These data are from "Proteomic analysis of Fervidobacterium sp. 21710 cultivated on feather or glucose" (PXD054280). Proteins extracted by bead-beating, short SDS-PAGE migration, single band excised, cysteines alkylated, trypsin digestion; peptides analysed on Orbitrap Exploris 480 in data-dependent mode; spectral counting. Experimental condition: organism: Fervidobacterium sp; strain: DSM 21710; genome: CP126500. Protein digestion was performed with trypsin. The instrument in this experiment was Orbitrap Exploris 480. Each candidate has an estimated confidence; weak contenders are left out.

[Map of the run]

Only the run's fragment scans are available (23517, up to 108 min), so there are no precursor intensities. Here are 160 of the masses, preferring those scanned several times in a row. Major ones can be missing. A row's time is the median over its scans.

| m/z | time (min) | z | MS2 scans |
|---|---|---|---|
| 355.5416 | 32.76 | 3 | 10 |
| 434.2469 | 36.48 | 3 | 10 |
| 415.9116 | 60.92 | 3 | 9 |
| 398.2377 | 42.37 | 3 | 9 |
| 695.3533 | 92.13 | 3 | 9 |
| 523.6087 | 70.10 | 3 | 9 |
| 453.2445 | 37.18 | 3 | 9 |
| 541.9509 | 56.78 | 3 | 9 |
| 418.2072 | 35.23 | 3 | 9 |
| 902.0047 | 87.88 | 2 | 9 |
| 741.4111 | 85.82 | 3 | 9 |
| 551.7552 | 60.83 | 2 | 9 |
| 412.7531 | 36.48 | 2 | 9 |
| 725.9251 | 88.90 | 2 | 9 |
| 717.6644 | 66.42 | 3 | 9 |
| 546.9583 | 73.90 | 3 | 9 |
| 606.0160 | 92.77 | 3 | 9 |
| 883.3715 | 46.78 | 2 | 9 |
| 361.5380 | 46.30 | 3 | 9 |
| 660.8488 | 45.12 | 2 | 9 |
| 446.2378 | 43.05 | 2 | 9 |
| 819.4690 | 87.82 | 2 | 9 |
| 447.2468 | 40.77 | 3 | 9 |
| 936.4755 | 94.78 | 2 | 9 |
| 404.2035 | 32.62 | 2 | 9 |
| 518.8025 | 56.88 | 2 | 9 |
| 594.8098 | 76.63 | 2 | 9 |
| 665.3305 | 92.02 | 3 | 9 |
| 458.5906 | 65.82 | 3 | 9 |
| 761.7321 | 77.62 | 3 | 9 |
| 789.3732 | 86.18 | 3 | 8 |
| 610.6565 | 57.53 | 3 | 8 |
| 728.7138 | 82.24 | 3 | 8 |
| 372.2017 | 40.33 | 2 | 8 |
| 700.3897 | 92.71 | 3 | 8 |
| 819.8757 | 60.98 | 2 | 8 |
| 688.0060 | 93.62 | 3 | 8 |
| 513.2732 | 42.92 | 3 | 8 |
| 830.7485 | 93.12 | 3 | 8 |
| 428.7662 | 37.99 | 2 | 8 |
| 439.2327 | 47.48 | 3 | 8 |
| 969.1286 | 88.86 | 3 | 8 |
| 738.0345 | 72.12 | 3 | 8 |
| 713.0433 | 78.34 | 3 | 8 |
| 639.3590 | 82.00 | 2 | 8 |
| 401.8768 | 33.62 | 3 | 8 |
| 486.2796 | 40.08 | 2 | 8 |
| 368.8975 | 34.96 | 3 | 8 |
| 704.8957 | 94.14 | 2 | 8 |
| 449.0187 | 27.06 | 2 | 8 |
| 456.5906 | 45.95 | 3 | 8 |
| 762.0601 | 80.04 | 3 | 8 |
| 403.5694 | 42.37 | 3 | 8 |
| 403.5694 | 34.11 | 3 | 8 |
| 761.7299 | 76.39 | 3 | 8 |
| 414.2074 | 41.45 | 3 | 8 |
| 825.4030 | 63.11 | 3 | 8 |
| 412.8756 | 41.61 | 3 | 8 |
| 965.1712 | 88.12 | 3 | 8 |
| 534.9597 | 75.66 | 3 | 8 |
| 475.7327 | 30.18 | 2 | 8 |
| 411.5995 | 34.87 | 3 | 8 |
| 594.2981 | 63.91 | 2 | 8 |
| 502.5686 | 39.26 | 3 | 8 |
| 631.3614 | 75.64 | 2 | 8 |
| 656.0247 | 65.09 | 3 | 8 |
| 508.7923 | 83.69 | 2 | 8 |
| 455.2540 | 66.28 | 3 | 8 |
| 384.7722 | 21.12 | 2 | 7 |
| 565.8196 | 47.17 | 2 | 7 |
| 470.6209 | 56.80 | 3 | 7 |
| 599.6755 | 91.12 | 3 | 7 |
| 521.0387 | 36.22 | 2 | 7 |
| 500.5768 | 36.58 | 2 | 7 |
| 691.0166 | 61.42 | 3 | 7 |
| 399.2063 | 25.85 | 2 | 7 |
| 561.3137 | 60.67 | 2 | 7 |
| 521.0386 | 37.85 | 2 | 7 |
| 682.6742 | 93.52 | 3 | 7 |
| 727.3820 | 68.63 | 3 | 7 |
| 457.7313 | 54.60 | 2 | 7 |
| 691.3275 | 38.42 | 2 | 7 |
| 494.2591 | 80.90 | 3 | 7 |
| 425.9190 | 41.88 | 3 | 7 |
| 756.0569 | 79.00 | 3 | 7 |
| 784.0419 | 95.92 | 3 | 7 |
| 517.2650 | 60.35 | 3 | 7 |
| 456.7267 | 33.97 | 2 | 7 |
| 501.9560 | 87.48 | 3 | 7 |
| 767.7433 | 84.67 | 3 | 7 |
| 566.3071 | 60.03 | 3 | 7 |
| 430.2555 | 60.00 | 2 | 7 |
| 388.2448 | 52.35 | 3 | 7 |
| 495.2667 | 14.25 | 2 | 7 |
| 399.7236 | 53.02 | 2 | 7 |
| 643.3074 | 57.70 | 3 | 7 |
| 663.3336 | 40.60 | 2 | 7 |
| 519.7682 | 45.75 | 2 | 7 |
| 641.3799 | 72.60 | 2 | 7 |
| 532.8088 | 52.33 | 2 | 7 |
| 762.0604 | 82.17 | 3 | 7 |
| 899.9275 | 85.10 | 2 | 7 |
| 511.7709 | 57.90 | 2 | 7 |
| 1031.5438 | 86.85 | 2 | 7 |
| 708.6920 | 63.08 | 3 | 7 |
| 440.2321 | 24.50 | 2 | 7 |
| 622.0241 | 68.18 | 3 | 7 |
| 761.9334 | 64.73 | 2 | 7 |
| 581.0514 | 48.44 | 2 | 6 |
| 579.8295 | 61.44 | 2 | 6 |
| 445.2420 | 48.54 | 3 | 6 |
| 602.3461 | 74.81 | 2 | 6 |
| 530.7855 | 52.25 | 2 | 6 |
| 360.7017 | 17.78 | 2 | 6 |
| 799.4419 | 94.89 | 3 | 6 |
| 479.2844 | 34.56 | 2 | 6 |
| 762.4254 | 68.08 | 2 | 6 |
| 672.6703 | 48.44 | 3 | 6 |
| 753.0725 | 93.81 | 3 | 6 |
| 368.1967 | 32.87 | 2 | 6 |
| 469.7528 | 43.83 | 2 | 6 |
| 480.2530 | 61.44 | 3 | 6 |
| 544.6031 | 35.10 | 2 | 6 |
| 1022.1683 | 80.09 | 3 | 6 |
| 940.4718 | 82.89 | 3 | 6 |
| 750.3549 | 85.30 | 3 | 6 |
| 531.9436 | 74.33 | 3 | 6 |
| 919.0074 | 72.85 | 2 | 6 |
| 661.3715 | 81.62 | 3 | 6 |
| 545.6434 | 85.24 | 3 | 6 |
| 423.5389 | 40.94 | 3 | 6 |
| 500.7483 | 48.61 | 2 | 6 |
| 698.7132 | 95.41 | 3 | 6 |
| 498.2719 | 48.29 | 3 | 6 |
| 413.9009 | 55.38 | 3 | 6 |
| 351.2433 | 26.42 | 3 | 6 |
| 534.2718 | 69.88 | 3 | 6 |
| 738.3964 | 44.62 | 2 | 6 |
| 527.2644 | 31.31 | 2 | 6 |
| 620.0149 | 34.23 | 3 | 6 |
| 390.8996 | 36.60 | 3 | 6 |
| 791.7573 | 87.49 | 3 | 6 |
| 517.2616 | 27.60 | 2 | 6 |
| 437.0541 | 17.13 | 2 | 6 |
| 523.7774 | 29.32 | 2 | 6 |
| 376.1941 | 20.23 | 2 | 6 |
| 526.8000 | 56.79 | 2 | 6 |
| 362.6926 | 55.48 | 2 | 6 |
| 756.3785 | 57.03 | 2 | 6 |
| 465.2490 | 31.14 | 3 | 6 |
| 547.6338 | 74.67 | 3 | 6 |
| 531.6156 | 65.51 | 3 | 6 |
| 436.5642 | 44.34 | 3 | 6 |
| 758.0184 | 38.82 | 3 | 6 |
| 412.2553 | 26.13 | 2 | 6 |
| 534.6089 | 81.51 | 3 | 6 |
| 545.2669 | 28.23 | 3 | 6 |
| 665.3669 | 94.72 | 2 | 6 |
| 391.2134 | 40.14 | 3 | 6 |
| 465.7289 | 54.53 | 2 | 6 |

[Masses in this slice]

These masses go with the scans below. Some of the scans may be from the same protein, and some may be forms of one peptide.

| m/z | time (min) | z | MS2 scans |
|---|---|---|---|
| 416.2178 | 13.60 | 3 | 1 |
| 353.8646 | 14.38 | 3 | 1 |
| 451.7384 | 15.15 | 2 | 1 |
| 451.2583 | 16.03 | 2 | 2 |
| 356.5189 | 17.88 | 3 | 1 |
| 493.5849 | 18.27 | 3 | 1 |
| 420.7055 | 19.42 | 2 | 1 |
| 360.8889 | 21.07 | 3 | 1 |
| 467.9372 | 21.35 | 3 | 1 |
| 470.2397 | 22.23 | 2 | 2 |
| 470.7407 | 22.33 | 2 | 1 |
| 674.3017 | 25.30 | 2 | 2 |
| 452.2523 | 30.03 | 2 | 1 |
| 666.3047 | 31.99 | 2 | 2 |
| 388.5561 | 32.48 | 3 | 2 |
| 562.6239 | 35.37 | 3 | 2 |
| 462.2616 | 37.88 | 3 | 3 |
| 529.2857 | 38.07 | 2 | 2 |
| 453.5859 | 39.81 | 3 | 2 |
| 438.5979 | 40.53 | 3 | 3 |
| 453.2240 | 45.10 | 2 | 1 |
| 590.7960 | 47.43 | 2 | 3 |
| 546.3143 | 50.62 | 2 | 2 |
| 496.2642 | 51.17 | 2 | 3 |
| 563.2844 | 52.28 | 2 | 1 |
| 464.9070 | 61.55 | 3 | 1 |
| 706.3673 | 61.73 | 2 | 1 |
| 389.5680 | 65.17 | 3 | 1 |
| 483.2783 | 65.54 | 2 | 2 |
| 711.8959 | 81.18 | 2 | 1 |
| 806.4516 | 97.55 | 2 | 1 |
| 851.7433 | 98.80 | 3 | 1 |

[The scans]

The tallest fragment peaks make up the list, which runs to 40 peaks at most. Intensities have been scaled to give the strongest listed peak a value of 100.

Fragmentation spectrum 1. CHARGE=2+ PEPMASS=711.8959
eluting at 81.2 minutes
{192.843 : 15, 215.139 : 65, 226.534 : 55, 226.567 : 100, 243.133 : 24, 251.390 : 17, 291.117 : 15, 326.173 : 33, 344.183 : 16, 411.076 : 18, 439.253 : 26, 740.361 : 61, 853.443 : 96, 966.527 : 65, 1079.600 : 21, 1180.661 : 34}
Fragment matches: 215.139 a2 | 243.133 b2 | 326.173 b3-H2O | 344.183 b3 | 439.253 b4-H2O | 740.361 y6 | 853.443 y7 | 966.527 y8 | 1180.661 y10
Proposed peptides:
* EITLLITYEATR | 0.90

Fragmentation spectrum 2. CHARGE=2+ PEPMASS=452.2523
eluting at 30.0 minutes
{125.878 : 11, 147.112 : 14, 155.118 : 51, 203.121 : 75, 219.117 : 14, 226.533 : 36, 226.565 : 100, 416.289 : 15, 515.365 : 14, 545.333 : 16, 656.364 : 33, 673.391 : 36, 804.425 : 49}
Fragment matches: 147.112 y1 | 203.121 a2 | 416.289 y4 | 545.333 y5 | 656.364 y6-NH3 | 673.391 y6 | 804.425 y7
Proposed peptides:
* VMQELGVK | 0.99

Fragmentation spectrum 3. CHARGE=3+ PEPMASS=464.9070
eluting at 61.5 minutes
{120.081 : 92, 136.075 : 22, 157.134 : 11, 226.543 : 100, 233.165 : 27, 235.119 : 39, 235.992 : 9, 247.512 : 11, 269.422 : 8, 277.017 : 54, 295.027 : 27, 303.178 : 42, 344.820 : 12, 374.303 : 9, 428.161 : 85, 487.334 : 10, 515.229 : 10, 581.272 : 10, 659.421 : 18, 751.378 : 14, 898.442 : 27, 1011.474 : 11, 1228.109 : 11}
Fragment matches: 120.081 imm(F) | 136.075 imm(Y) | 233.165 a2 | 303.178 y2 | 581.272 y4 | 751.378 y6 | 898.442 y7
Proposed peptides:
* FLPHFGIYDQR | 0.90

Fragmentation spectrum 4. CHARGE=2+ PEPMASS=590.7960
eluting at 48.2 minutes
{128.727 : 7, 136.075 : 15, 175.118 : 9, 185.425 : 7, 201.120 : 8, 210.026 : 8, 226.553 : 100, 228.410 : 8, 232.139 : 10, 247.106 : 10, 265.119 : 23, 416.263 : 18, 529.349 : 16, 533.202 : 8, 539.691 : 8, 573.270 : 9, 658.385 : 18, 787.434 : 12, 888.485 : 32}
Fragment matches: 136.075 imm(Y) | 175.118 y1 | 265.119 a2 | 416.263 y4 | 529.349 y5 | 658.385 y6 | 787.434 y7 | 888.485 y8
Proposed peptides:
* EYTEEIAGIR | 0.99

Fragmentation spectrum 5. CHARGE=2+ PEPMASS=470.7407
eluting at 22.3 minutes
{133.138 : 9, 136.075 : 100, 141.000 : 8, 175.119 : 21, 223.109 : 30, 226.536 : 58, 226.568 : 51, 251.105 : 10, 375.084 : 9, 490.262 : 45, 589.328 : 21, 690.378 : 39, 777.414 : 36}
Fragment matches: 136.075 imm(Y) | 175.119 y1 | 223.109 a2 | 251.105 b2 | 490.262 y4 | 589.328 y5 | 690.378 y6 | 777.414 y7
Proposed peptides:
* YSTVSVER | 0.99

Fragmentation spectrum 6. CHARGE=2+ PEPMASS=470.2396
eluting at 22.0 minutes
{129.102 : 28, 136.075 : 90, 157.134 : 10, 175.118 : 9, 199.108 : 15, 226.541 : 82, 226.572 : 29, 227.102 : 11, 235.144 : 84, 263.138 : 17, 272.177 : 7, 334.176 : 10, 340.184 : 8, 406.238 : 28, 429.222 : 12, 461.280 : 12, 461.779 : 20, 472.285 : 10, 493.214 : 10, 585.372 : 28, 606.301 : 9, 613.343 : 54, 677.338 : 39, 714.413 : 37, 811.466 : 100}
Fragment matches: 136.075 imm(Y) | 175.118 y1 | 235.144 a2 | 263.138 b2 | 334.176 b3 | 429.222 y4-CH4SO | 493.214 y4 | 606.301 y5 | 613.343 y6-CH4SO | 677.338 y6
Proposed peptides:
* YVALM[+15.9949]NGR | 0.99
Likely also present: KPELLSPR, 2+, precursor 470.28. Ions: 472.285 y4 | 585.372 y5 | 714.413 y6 | 811.466 y7

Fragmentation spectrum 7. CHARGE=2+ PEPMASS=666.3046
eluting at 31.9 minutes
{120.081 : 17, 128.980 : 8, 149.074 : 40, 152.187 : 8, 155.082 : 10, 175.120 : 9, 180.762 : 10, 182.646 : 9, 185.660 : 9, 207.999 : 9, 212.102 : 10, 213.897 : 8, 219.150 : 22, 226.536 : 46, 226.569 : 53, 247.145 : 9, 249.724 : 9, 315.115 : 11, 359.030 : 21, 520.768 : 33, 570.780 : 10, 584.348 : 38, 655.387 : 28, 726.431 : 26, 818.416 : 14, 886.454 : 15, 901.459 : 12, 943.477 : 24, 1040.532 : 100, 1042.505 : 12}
Fragment matches: 155.082 PG internal | 175.120 y1 | 212.102 PN internal | 520.768 y10 2+ | 584.348 y5 | 655.387 y6 | 726.431 y7 | 886.454 y8 | 943.477 y9 | 1040.532 y10
Proposed peptides:
* MC[+57.0215]PGC[+57.0215]AAPNVVR | 0.99

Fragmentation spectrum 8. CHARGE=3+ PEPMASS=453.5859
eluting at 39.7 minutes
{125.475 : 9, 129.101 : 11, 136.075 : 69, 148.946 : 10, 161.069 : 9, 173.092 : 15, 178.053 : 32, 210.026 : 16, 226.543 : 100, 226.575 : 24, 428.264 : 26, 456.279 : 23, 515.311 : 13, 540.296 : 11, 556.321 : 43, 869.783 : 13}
Fragment matches: 136.075 imm(Y) | 173.092 y2 | 428.264 y4 | 456.279 b4 | 556.321 y5
Proposed peptides:
* KVDIPSYQVRPG | 0.90

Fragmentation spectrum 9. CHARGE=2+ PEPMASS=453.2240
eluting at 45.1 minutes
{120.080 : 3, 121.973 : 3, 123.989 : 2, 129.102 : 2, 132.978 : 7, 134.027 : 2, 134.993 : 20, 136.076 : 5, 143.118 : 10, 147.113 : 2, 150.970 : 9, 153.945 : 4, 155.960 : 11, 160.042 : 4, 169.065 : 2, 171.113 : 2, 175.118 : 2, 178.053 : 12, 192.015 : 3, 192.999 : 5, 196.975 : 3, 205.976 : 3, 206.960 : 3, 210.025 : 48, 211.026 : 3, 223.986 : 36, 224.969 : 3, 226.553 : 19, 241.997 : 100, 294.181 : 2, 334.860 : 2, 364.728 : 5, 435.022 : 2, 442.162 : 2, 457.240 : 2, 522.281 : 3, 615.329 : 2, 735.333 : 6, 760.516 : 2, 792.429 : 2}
Fragment matches: 120.080 imm(F) | 129.102 y1-H2O | 136.076 imm(Y) | 143.118 a2 | 147.113 y1 | 171.113 b2 | 294.181 y2 | 457.240 y3 | 735.333 y5
Proposed peptides:
* AVDYYFK | 0.30

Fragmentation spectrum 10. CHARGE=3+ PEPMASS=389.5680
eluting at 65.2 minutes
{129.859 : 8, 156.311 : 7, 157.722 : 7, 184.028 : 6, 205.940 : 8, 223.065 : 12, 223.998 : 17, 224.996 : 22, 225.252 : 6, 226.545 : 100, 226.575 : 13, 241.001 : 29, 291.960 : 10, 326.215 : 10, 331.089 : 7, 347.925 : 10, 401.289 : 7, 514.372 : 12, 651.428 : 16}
Fragment matches: 326.215 y5 2+ | 401.289 y3 | 514.372 y4 | 651.428 y5
Proposed peptides:
* SSELVHLLLR | 0.90

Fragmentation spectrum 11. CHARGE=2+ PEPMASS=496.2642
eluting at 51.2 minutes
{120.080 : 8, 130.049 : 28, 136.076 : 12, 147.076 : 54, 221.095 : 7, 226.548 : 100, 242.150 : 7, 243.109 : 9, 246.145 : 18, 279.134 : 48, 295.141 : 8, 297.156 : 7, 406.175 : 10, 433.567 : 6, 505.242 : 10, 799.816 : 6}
Fragment matches: 130.049 y1-NH3 | 136.076 imm(Y) | 147.076 y1 | 221.095 b2 | 242.150 LQ internal | 243.109 GGQ internal | 246.145 y2 | 406.175 b4 | 505.242 b5
Proposed peptides:
* YGGQVLQVQ | 0.99

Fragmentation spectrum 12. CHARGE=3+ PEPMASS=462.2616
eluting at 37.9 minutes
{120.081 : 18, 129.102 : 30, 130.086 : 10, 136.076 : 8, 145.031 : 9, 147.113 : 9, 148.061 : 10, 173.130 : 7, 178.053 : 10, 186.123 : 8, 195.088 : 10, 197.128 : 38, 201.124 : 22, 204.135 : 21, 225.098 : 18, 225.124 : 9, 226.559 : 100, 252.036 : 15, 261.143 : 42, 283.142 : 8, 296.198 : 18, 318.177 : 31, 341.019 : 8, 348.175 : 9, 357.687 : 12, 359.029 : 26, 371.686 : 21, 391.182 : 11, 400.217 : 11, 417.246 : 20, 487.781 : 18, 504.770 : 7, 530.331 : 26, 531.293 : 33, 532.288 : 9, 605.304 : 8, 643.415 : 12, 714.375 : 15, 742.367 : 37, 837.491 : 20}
Fragment matches: 129.102 y1-H2O | 130.086 y1-NH3 | 147.113 y1 | 186.123 y2-H2O | 195.088 HG internal | 197.128 a2 | 204.135 y2 | 225.098 SH internal | 225.124 b2 | 296.198 a3 | 318.177 y3 | 371.686 b7 2+ | 400.217 y4-NH3 | 417.246 y4 | 487.781 y9 2+ | 530.331 y5 | 531.293 y10 2+ | 605.304 b6 | 643.415 y6 | 742.367 b7 | 837.491 y8
Proposed peptides:
* [-17.0265]-QLVSHGHILVNGK | 0.99

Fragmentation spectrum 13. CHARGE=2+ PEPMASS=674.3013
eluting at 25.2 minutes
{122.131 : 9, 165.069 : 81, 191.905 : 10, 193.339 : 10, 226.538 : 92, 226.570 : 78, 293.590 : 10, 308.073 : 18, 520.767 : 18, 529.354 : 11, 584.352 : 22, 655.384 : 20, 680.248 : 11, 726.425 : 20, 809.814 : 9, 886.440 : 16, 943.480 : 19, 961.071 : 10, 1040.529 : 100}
Against scan 7, the neutral mass is about 15.99 Da heavier. Shared peaks include scan 7's y5, y6, y7, y8, y9, y10 and y10 2+.
Fragment matches: 308.073 b2 | 520.767 y10 2+ | 584.352 y5 | 655.384 y6 | 726.425 y7 | 886.440 y8 | 943.480 y9 | 1040.529 y10
Proposed peptides:
* M[+15.9949]C[+57.0215]PGC[+57.0215]AAPNVVR | 0.99

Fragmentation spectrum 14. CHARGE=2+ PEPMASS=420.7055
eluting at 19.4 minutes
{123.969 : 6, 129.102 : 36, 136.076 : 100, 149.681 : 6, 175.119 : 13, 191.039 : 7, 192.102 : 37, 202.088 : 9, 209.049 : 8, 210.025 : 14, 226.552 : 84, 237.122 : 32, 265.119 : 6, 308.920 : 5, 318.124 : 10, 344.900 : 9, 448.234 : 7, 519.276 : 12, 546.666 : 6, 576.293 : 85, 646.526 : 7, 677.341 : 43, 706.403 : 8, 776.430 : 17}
Fragment matches: 136.076 imm(Y) | 175.119 y1 | 237.122 a2 | 265.119 b2 | 318.124 y2-NH3 | 448.234 y3 | 519.276 y4 | 576.293 y5 | 677.341 y6
Proposed peptides:
* YTGALC[+57.0215]R | 0.99

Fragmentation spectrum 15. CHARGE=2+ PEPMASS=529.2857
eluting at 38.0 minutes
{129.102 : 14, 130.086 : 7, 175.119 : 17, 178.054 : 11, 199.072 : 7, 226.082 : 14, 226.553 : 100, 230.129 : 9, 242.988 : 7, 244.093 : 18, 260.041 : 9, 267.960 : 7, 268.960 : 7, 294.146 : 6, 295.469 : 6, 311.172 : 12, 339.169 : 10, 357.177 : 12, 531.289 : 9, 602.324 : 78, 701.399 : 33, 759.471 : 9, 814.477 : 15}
Fragment matches: 175.119 y1 | 226.082 b2-H2O | 244.093 b2 | 339.169 b3-H2O | 357.177 b3 | 531.289 y4 | 602.324 y5 | 701.399 y6 | 814.477 y7
Proposed peptides:
* ENLVAQVER | 0.99

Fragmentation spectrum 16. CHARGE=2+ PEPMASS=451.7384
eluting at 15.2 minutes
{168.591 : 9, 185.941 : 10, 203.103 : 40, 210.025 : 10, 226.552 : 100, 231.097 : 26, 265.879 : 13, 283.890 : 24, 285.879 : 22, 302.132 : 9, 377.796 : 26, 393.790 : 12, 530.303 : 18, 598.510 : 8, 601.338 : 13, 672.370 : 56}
Fragment matches: 203.103 a2 | 231.097 b2 | 302.132 b3 | 530.303 y5 | 601.338 y6 | 672.370 y7
Proposed peptides:
* TEAANGIAR | 0.90

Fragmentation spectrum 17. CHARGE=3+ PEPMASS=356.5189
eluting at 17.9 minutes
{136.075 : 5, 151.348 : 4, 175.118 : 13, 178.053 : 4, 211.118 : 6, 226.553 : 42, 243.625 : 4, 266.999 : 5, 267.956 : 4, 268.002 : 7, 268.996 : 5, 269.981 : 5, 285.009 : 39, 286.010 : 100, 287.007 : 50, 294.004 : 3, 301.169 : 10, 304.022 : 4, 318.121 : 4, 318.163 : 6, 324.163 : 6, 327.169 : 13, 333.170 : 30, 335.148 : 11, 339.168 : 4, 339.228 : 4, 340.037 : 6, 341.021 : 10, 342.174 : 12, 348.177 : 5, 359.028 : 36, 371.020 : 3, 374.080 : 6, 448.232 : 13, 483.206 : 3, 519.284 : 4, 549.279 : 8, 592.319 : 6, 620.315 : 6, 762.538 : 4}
Fragment matches: 136.075 imm(Y) | 175.118 y1 | 211.118 b2-NH3 | 318.121 y2-NH3 | 335.148 y2 | 339.168 y6 2+ | 448.232 y3 | 549.279 b5 | 592.319 a6 | 620.315 b6
Proposed peptides:
* ARYTGALC[+57.0215]R | 0.90

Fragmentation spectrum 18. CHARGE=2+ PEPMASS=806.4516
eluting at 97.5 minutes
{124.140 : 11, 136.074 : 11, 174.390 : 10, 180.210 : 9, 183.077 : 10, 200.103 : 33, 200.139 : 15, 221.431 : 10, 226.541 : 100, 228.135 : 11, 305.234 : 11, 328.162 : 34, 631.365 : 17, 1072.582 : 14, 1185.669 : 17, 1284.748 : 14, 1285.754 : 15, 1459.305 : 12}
Fragment matches: 183.077 b2-NH3 | 200.103 b2 | 328.162 b3 | 631.365 y5 | 1072.582 y9 | 1185.669 y10 | 1284.748 y11 | 1285.754 y11 isotope
Proposed peptides:
* AQQVLEQAIELLEK | 0.90

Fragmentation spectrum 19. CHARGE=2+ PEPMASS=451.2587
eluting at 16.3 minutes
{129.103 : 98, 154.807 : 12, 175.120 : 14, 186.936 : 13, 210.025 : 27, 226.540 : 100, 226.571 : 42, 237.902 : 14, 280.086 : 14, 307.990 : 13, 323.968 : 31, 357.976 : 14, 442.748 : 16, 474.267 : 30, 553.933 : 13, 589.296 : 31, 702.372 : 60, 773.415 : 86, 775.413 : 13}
Fragment matches: 175.120 y1 | 442.748 parent-NH3 2+ | 474.267 y4 | 589.296 y5 | 702.372 y6 | 773.415 y7
Proposed peptides:
* KALDEVAR | 0.99

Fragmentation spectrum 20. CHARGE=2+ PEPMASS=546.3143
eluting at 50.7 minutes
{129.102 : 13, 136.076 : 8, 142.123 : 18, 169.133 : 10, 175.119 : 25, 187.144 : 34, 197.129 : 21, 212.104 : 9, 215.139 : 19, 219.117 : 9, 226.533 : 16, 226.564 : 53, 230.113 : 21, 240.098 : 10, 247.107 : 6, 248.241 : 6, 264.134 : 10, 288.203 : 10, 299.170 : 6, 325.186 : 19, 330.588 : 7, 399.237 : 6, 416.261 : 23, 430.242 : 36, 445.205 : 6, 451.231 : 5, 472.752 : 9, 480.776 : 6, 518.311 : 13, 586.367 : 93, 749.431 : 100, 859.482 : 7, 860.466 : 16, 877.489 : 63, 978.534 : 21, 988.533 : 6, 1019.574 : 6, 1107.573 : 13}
Fragment matches: 136.076 imm(Y) | 175.119 y1 | 187.144 a2 | 197.129 b2-H2O | 212.104 TQ-H2O internal | 215.139 b2 | 230.113 TQ internal | 288.203 y2 | 299.170 GLQ internal | 325.186 b3-H2O | 399.237 y3-NH3 | 416.261 y3 | 586.367 y5 | 749.431 y6 | 860.466 y7-NH3 | 877.489 y7 | 978.534 y8
Proposed peptides:
* LTQYGLQLR | 0.75
* LTQYGIQLR | 0.20
These differ only by I and L, which have the same mass.

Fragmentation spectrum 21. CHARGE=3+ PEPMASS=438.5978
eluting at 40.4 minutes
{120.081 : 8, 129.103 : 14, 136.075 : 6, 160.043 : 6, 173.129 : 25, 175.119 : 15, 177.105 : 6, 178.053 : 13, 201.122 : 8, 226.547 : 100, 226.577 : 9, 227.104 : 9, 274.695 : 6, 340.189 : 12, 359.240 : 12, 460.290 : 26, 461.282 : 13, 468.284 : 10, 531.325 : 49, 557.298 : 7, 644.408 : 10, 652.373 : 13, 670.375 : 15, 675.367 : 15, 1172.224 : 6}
Fragment matches: 175.119 y1 | 340.189 PEL internal | 359.240 y3 | 460.290 y4 | 468.284 KPEL internal | 531.325 y5 | 557.298 b5 | 644.408 y6 | 670.375 b6
Proposed peptides:
* TTKPELIATAIR | 0.99

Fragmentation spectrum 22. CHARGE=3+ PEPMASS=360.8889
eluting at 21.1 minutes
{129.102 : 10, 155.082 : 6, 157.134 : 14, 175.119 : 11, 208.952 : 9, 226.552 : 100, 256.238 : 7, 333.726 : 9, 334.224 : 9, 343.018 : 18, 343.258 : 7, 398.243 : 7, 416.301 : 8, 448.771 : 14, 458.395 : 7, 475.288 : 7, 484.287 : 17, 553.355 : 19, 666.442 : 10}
Fragment matches: 157.134 a2 | 175.119 y1 | 333.726 y5 2+ | 398.243 y6 2+ | 416.301 y3 | 448.771 y7 2+ | 475.288 y8-H2O 2+ | 484.287 y8 2+ | 553.355 y4 | 666.442 y5
Proposed peptides:
* IATELHLKR | 0.99

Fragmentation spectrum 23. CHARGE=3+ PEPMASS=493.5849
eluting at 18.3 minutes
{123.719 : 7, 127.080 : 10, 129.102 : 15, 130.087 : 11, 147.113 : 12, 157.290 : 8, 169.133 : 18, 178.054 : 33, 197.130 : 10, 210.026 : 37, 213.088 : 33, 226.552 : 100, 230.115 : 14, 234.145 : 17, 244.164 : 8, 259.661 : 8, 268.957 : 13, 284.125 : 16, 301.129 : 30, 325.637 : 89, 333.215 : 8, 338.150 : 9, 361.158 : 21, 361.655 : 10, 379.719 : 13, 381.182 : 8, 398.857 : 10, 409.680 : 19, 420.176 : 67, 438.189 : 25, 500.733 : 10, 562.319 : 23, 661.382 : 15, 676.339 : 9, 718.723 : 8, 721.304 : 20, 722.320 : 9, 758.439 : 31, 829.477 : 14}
Fragment matches: 129.102 y1-H2O | 130.087 y1-NH3 | 147.113 y1 | 169.133 PV-CO internal | 197.130 PV internal | 213.088 PD internal | 230.115 TQ internal | 234.145 y2 | 284.125 PDA internal | 301.129 b2 | 325.637 b5 2+ | 333.215 y3 | 361.158 b6 2+ | 379.719 y7 2+ | 409.680 b7 2+ | 420.176 b3-H2O | 438.189 b3 | 500.733 b9-H2O 2+ | 562.319 y5 | 661.382 y6 | 721.304 b6 | 758.439 y7 | 829.477 y8
Proposed peptides:
* HYHPDAPVTQVSK | 0.99

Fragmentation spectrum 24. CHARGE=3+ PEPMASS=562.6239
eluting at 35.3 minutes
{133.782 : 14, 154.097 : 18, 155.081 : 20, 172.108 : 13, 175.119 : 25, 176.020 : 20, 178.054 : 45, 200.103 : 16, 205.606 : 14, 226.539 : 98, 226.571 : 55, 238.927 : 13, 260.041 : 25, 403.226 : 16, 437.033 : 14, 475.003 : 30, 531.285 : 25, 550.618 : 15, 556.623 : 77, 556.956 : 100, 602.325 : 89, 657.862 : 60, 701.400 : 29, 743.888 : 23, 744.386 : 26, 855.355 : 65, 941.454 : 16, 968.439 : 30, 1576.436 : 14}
Against scan 15, this peptide measures about 628.29 Da heavier. Shared peaks include scan 15's y1, y4, y5 and y6.
Fragment matches: 172.108 a2 | 175.119 y1 | 200.103 b2 | 403.226 y3 | 531.285 y4 | 556.623 parent-H2O 3+ | 556.956 parent-NH3 3+ | 602.325 y5 | 657.862 y11 2+ | 701.400 y6 | 743.888 y13 2+ | 744.386 y13 2+ isotope | 855.355 b8-NH3 | 968.439 b9-NH3
Proposed peptides:
* QAGDTRENLVAQVER | 0.99

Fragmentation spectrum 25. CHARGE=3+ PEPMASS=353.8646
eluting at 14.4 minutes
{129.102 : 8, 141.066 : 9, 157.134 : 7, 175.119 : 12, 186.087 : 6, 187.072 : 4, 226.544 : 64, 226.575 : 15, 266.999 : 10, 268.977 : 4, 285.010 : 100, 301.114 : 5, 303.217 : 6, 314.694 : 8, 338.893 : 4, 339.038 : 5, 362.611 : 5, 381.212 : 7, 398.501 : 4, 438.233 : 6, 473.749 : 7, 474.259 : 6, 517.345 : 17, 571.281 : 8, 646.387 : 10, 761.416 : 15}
Fragment matches: 157.134 a2 | 175.119 y1 | 301.114 AND internal | 303.217 y2 | 314.694 y5-H2O 2+ | 381.212 y6 2+ | 438.233 y7 2+ | 473.749 y8 2+ | 517.345 y4 | 646.387 y5 | 761.416 y6
Proposed peptides:
* IANDETIKR | 0.99

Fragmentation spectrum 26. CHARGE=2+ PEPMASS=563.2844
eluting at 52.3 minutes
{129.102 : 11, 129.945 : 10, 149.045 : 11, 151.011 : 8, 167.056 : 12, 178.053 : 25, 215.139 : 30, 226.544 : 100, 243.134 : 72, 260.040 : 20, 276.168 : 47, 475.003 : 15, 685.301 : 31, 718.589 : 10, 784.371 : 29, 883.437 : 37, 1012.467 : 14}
Fragment matches: 215.139 a2 | 243.134 b2 | 276.168 y2 | 685.301 y5 | 784.371 y6 | 883.437 y7
Proposed peptides:
* IEVVYMDTR | 0.99

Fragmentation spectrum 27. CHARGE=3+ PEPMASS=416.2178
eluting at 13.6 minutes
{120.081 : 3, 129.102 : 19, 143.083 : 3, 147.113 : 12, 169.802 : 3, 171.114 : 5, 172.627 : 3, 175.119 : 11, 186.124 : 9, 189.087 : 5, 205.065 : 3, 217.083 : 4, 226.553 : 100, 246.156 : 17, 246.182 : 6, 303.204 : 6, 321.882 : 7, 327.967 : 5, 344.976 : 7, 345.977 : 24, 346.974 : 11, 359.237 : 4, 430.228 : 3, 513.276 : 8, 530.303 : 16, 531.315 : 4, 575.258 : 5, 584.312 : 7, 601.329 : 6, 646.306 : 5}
Relative to scan 16, the neutral mass is about 344.17 Da heavier. The peaks in common include scan 16's y5. Moved by the same mass: that scan's b2 to 575.258 (b5 here), b3 to 646.306 (b6 here).
Fragment matches: 175.119 y1 | 189.087 a2 | 217.083 b2 | 246.156 y2 | 359.237 y3 | 430.228 KTEA internal | 513.276 y5-NH3 | 530.303 y5 | 575.258 b5 | 584.312 y6-NH3 | 646.306 b6
Proposed peptides:
* SEKTEAANGIAR | 0.99

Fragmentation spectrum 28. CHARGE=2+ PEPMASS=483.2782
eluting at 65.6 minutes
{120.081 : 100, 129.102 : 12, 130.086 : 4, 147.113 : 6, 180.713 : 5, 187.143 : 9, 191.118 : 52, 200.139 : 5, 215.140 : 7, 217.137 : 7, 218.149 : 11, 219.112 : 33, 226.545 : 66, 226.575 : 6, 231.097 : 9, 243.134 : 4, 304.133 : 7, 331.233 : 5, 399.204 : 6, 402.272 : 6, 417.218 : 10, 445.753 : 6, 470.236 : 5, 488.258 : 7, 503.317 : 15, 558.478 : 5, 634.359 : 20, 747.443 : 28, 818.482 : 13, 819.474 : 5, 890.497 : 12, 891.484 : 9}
Fragment matches: 120.081 imm(F) | 129.102 y1-H2O | 130.086 y1-NH3 | 147.113 y1 | 191.118 a2 | 200.139 y2-H2O | 218.149 y2 | 219.112 b2 | 304.133 MTA internal | 331.233 y3 | 402.272 y4 | 417.218 ALMT internal | 503.317 y5 | 634.359 y6 | 747.443 y7 | 818.482 y8
Proposed peptides:
* FALMTAIAK | 0.99

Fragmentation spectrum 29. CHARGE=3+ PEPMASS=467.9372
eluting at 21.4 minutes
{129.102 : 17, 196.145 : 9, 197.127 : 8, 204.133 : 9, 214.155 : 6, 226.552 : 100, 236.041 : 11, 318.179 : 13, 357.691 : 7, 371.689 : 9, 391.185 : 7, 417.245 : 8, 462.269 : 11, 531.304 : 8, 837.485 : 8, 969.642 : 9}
Compared with scan 12, the neutral mass is about 17.03 Da heavier. The peaks in common include scan 12's y2, y3, y4, y8 and y10 2+.
Fragment matches: 129.102 y1-H2O | 204.133 y2 | 214.155 a2 | 318.179 y3 | 371.689 b7-NH3 2+ | 417.245 y4 | 462.269 parent-NH3 3+ | 531.304 y10 2+ | 837.485 y8
Proposed peptides:
* QLVSHGHILVNGK | 0.90

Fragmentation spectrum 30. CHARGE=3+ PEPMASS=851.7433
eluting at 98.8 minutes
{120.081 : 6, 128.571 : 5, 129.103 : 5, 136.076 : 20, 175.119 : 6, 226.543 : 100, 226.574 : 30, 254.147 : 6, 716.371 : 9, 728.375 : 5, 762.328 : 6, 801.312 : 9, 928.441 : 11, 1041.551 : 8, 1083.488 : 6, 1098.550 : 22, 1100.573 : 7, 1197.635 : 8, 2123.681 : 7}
Fragment matches: 120.081 imm(F) | 136.076 imm(Y) | 175.119 y1 | 254.147 b3-H2O | 716.371 b7-H2O | 928.441 y7 | 1041.551 y8 | 1098.550 y9 | 1197.635 y10
Proposed peptides:
* ATVFTDVEQDYSVGLSNYFIER | 0.60

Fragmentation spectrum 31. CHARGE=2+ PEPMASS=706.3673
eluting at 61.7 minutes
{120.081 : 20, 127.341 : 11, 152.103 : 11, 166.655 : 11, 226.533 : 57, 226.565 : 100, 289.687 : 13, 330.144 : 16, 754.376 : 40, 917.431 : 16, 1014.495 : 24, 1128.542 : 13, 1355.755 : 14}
Fragment matches: 754.376 y6 | 917.431 y7 | 1014.495 y8 | 1128.542 y9
Proposed peptides:
* IGINPYPYSYPK | 0.90

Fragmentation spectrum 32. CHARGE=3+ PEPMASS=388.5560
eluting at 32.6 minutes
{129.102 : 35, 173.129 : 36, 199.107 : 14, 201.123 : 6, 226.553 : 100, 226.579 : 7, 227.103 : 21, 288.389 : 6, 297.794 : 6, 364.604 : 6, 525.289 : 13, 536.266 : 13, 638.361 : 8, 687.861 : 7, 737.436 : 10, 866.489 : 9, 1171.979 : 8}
Fragment matches: 173.129 a2 | 201.123 b2 | 525.289 y5 | 638.361 y6 | 737.436 y7 | 866.489 y8
Proposed peptides:
* TVPEVIAAAHR | 0.99

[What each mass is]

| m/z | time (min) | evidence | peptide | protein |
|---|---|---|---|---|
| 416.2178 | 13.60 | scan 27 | SEKTEAANGIAR | ABC transporter substrate-binding protein (A0A172T118) |
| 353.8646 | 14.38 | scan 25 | IANDETIKR | lysS |
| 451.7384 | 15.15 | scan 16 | TEAANGIAR | ABC transporter substrate-binding protein (A0A172T118) |
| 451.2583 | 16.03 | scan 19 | KALDEVAR | D-lysine 5,6-aminomutase subunit alpha (A0A832IL79) |
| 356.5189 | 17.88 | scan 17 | ARYTGALC[+57.0215]R | rpsD |
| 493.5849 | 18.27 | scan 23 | HYHPDAPVTQVSK | ABC transporter substrate-binding protein (A0A172T118) |
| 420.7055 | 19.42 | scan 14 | YTGALC[+57.0215]R | rpsD |
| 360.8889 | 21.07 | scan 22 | IATELHLKR | lysS |
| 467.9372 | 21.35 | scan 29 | QLVSHGHILVNGK | rpsD |
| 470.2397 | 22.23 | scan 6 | YVALM[+15.9949]NGR | Purine nucleoside phosphorylase (A0A172T1E2) |
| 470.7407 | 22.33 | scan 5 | YSTVSVER | D-lysine 5,6-aminomutase subunit alpha (A0A832IL79) |
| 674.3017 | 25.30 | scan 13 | M[+15.9949]C[+57.0215]PGC[+57.0215]AAPNVVR | Pyruvate ferredoxin oxidoreductase (A0A172T4X1) |
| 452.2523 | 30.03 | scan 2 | VMQELGVK | Purine nucleoside phosphorylase (A0A172T1E2) |
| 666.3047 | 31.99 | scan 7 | MC[+57.0215]PGC[+57.0215]AAPNVVR | Pyruvate ferredoxin oxidoreductase (A0A172T4X1) |
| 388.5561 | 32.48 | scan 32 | TVPEVIAAAHR | Purine nucleoside phosphorylase (A0A172T1E2) |
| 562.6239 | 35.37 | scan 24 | QAGDTRENLVAQVER | rpsD |
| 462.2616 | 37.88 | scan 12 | [-17.0265]-QLVSHGHILVNGK | rpsD |
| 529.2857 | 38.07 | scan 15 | ENLVAQVER | rpsD |
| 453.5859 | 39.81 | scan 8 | KVDIPSYQVRPG | rpsD |
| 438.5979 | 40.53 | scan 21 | TTKPELIATAIR | ABC transporter substrate-binding protein (A0A172T118) |
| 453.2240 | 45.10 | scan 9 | AVDYYFK (only a guess) | upp, if the peptide is right |
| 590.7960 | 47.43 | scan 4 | EYTEEIAGIR | Protease complex subunit PrcB family protein (A0A172T1B1) |
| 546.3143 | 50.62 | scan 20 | LTQYGLQLR (I or L uncertain) | rpsD |
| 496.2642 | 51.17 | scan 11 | YGGQVLQVQ | ABC transporter substrate-binding protein (A0A172T118) |
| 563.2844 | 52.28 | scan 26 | IEVVYMDTR | ABC transporter substrate-binding protein (A0A172T118) |
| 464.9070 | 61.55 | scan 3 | FLPHFGIYDQR | MBL fold metallo-hydrolase (A0A7C5VPU8) |
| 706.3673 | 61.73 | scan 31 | IGINPYPYSYPK | lysS |
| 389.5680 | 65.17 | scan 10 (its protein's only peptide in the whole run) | SSELVHLLLR | Methionine synthase (A0A7V4NDI4) (rests on one peptide) |
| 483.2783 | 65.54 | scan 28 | FALMTAIAK | Pyruvate ferredoxin oxidoreductase (A0A172T4X1) |
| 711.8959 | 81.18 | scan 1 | EITLLITYEATR | upp |
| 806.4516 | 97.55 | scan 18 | AQQVLEQAIELLEK | D-lysine 5,6-aminomutase subunit alpha (A0A832IL79) |
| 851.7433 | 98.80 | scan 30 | ATVFTDVEQDYSVGLSNYFIER (uncertain) | ABC transporter substrate-binding protein (A0A172T118), if the peptide is right |

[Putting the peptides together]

- Scans 2, 6 and 32: 3 peptides of Purine nucleoside phosphorylase (ENT72_03575, A0A172T1E2, Fervidobacterium pennivorans). These scans cover residues 79-86, 104-111 and 218-228 of its 277 residues.
- Scans 5, 18 and 19: 3 peptides of D-lysine 5,6-aminomutase subunit alpha (ENL60_02650, A0A832IL79, Fervidobacterium pennivorans). These scans cover residues 23-30, 208-215 and 444-457 of its 510 residues.
- Scans 7, 13 and 28: 2 peptides of Pyruvate ferredoxin oxidoreductase (JM64_08835, A0A172T4X1, Fervidobacterium pennivorans). These scans cover residues 25-45 of its 324 residues.
- Scans 8, 12, 14, 15, 17, 20, 24 and 29: 7 peptides of Small ribosomal subunit protein uS4 (rpsD, A0A172T0Q8, Fervidobacterium pennivorans). These scans cover residues 2-10, 50-58, 84-98 and 118-142 of its 209 residues.
- Scans 11, 16, 21, 23, 26 and 27: 6 peptides of ABC transporter substrate-binding protein (ENT72_06285, A0A172T118, Fervidobacterium pennivorans). These scans cover residues 61-81, 183-191, 266-278 and 315-326 of its 373 residues. Scan 30 may belong here too.
- Scans 22, 25 and 31: 3 peptides of Lysine--tRNA ligase (lysS, A0A172T0Y8, Fervidobacterium pennivorans). These scans cover residues 19-30, 159-167 and 222-230 of its 505 residues.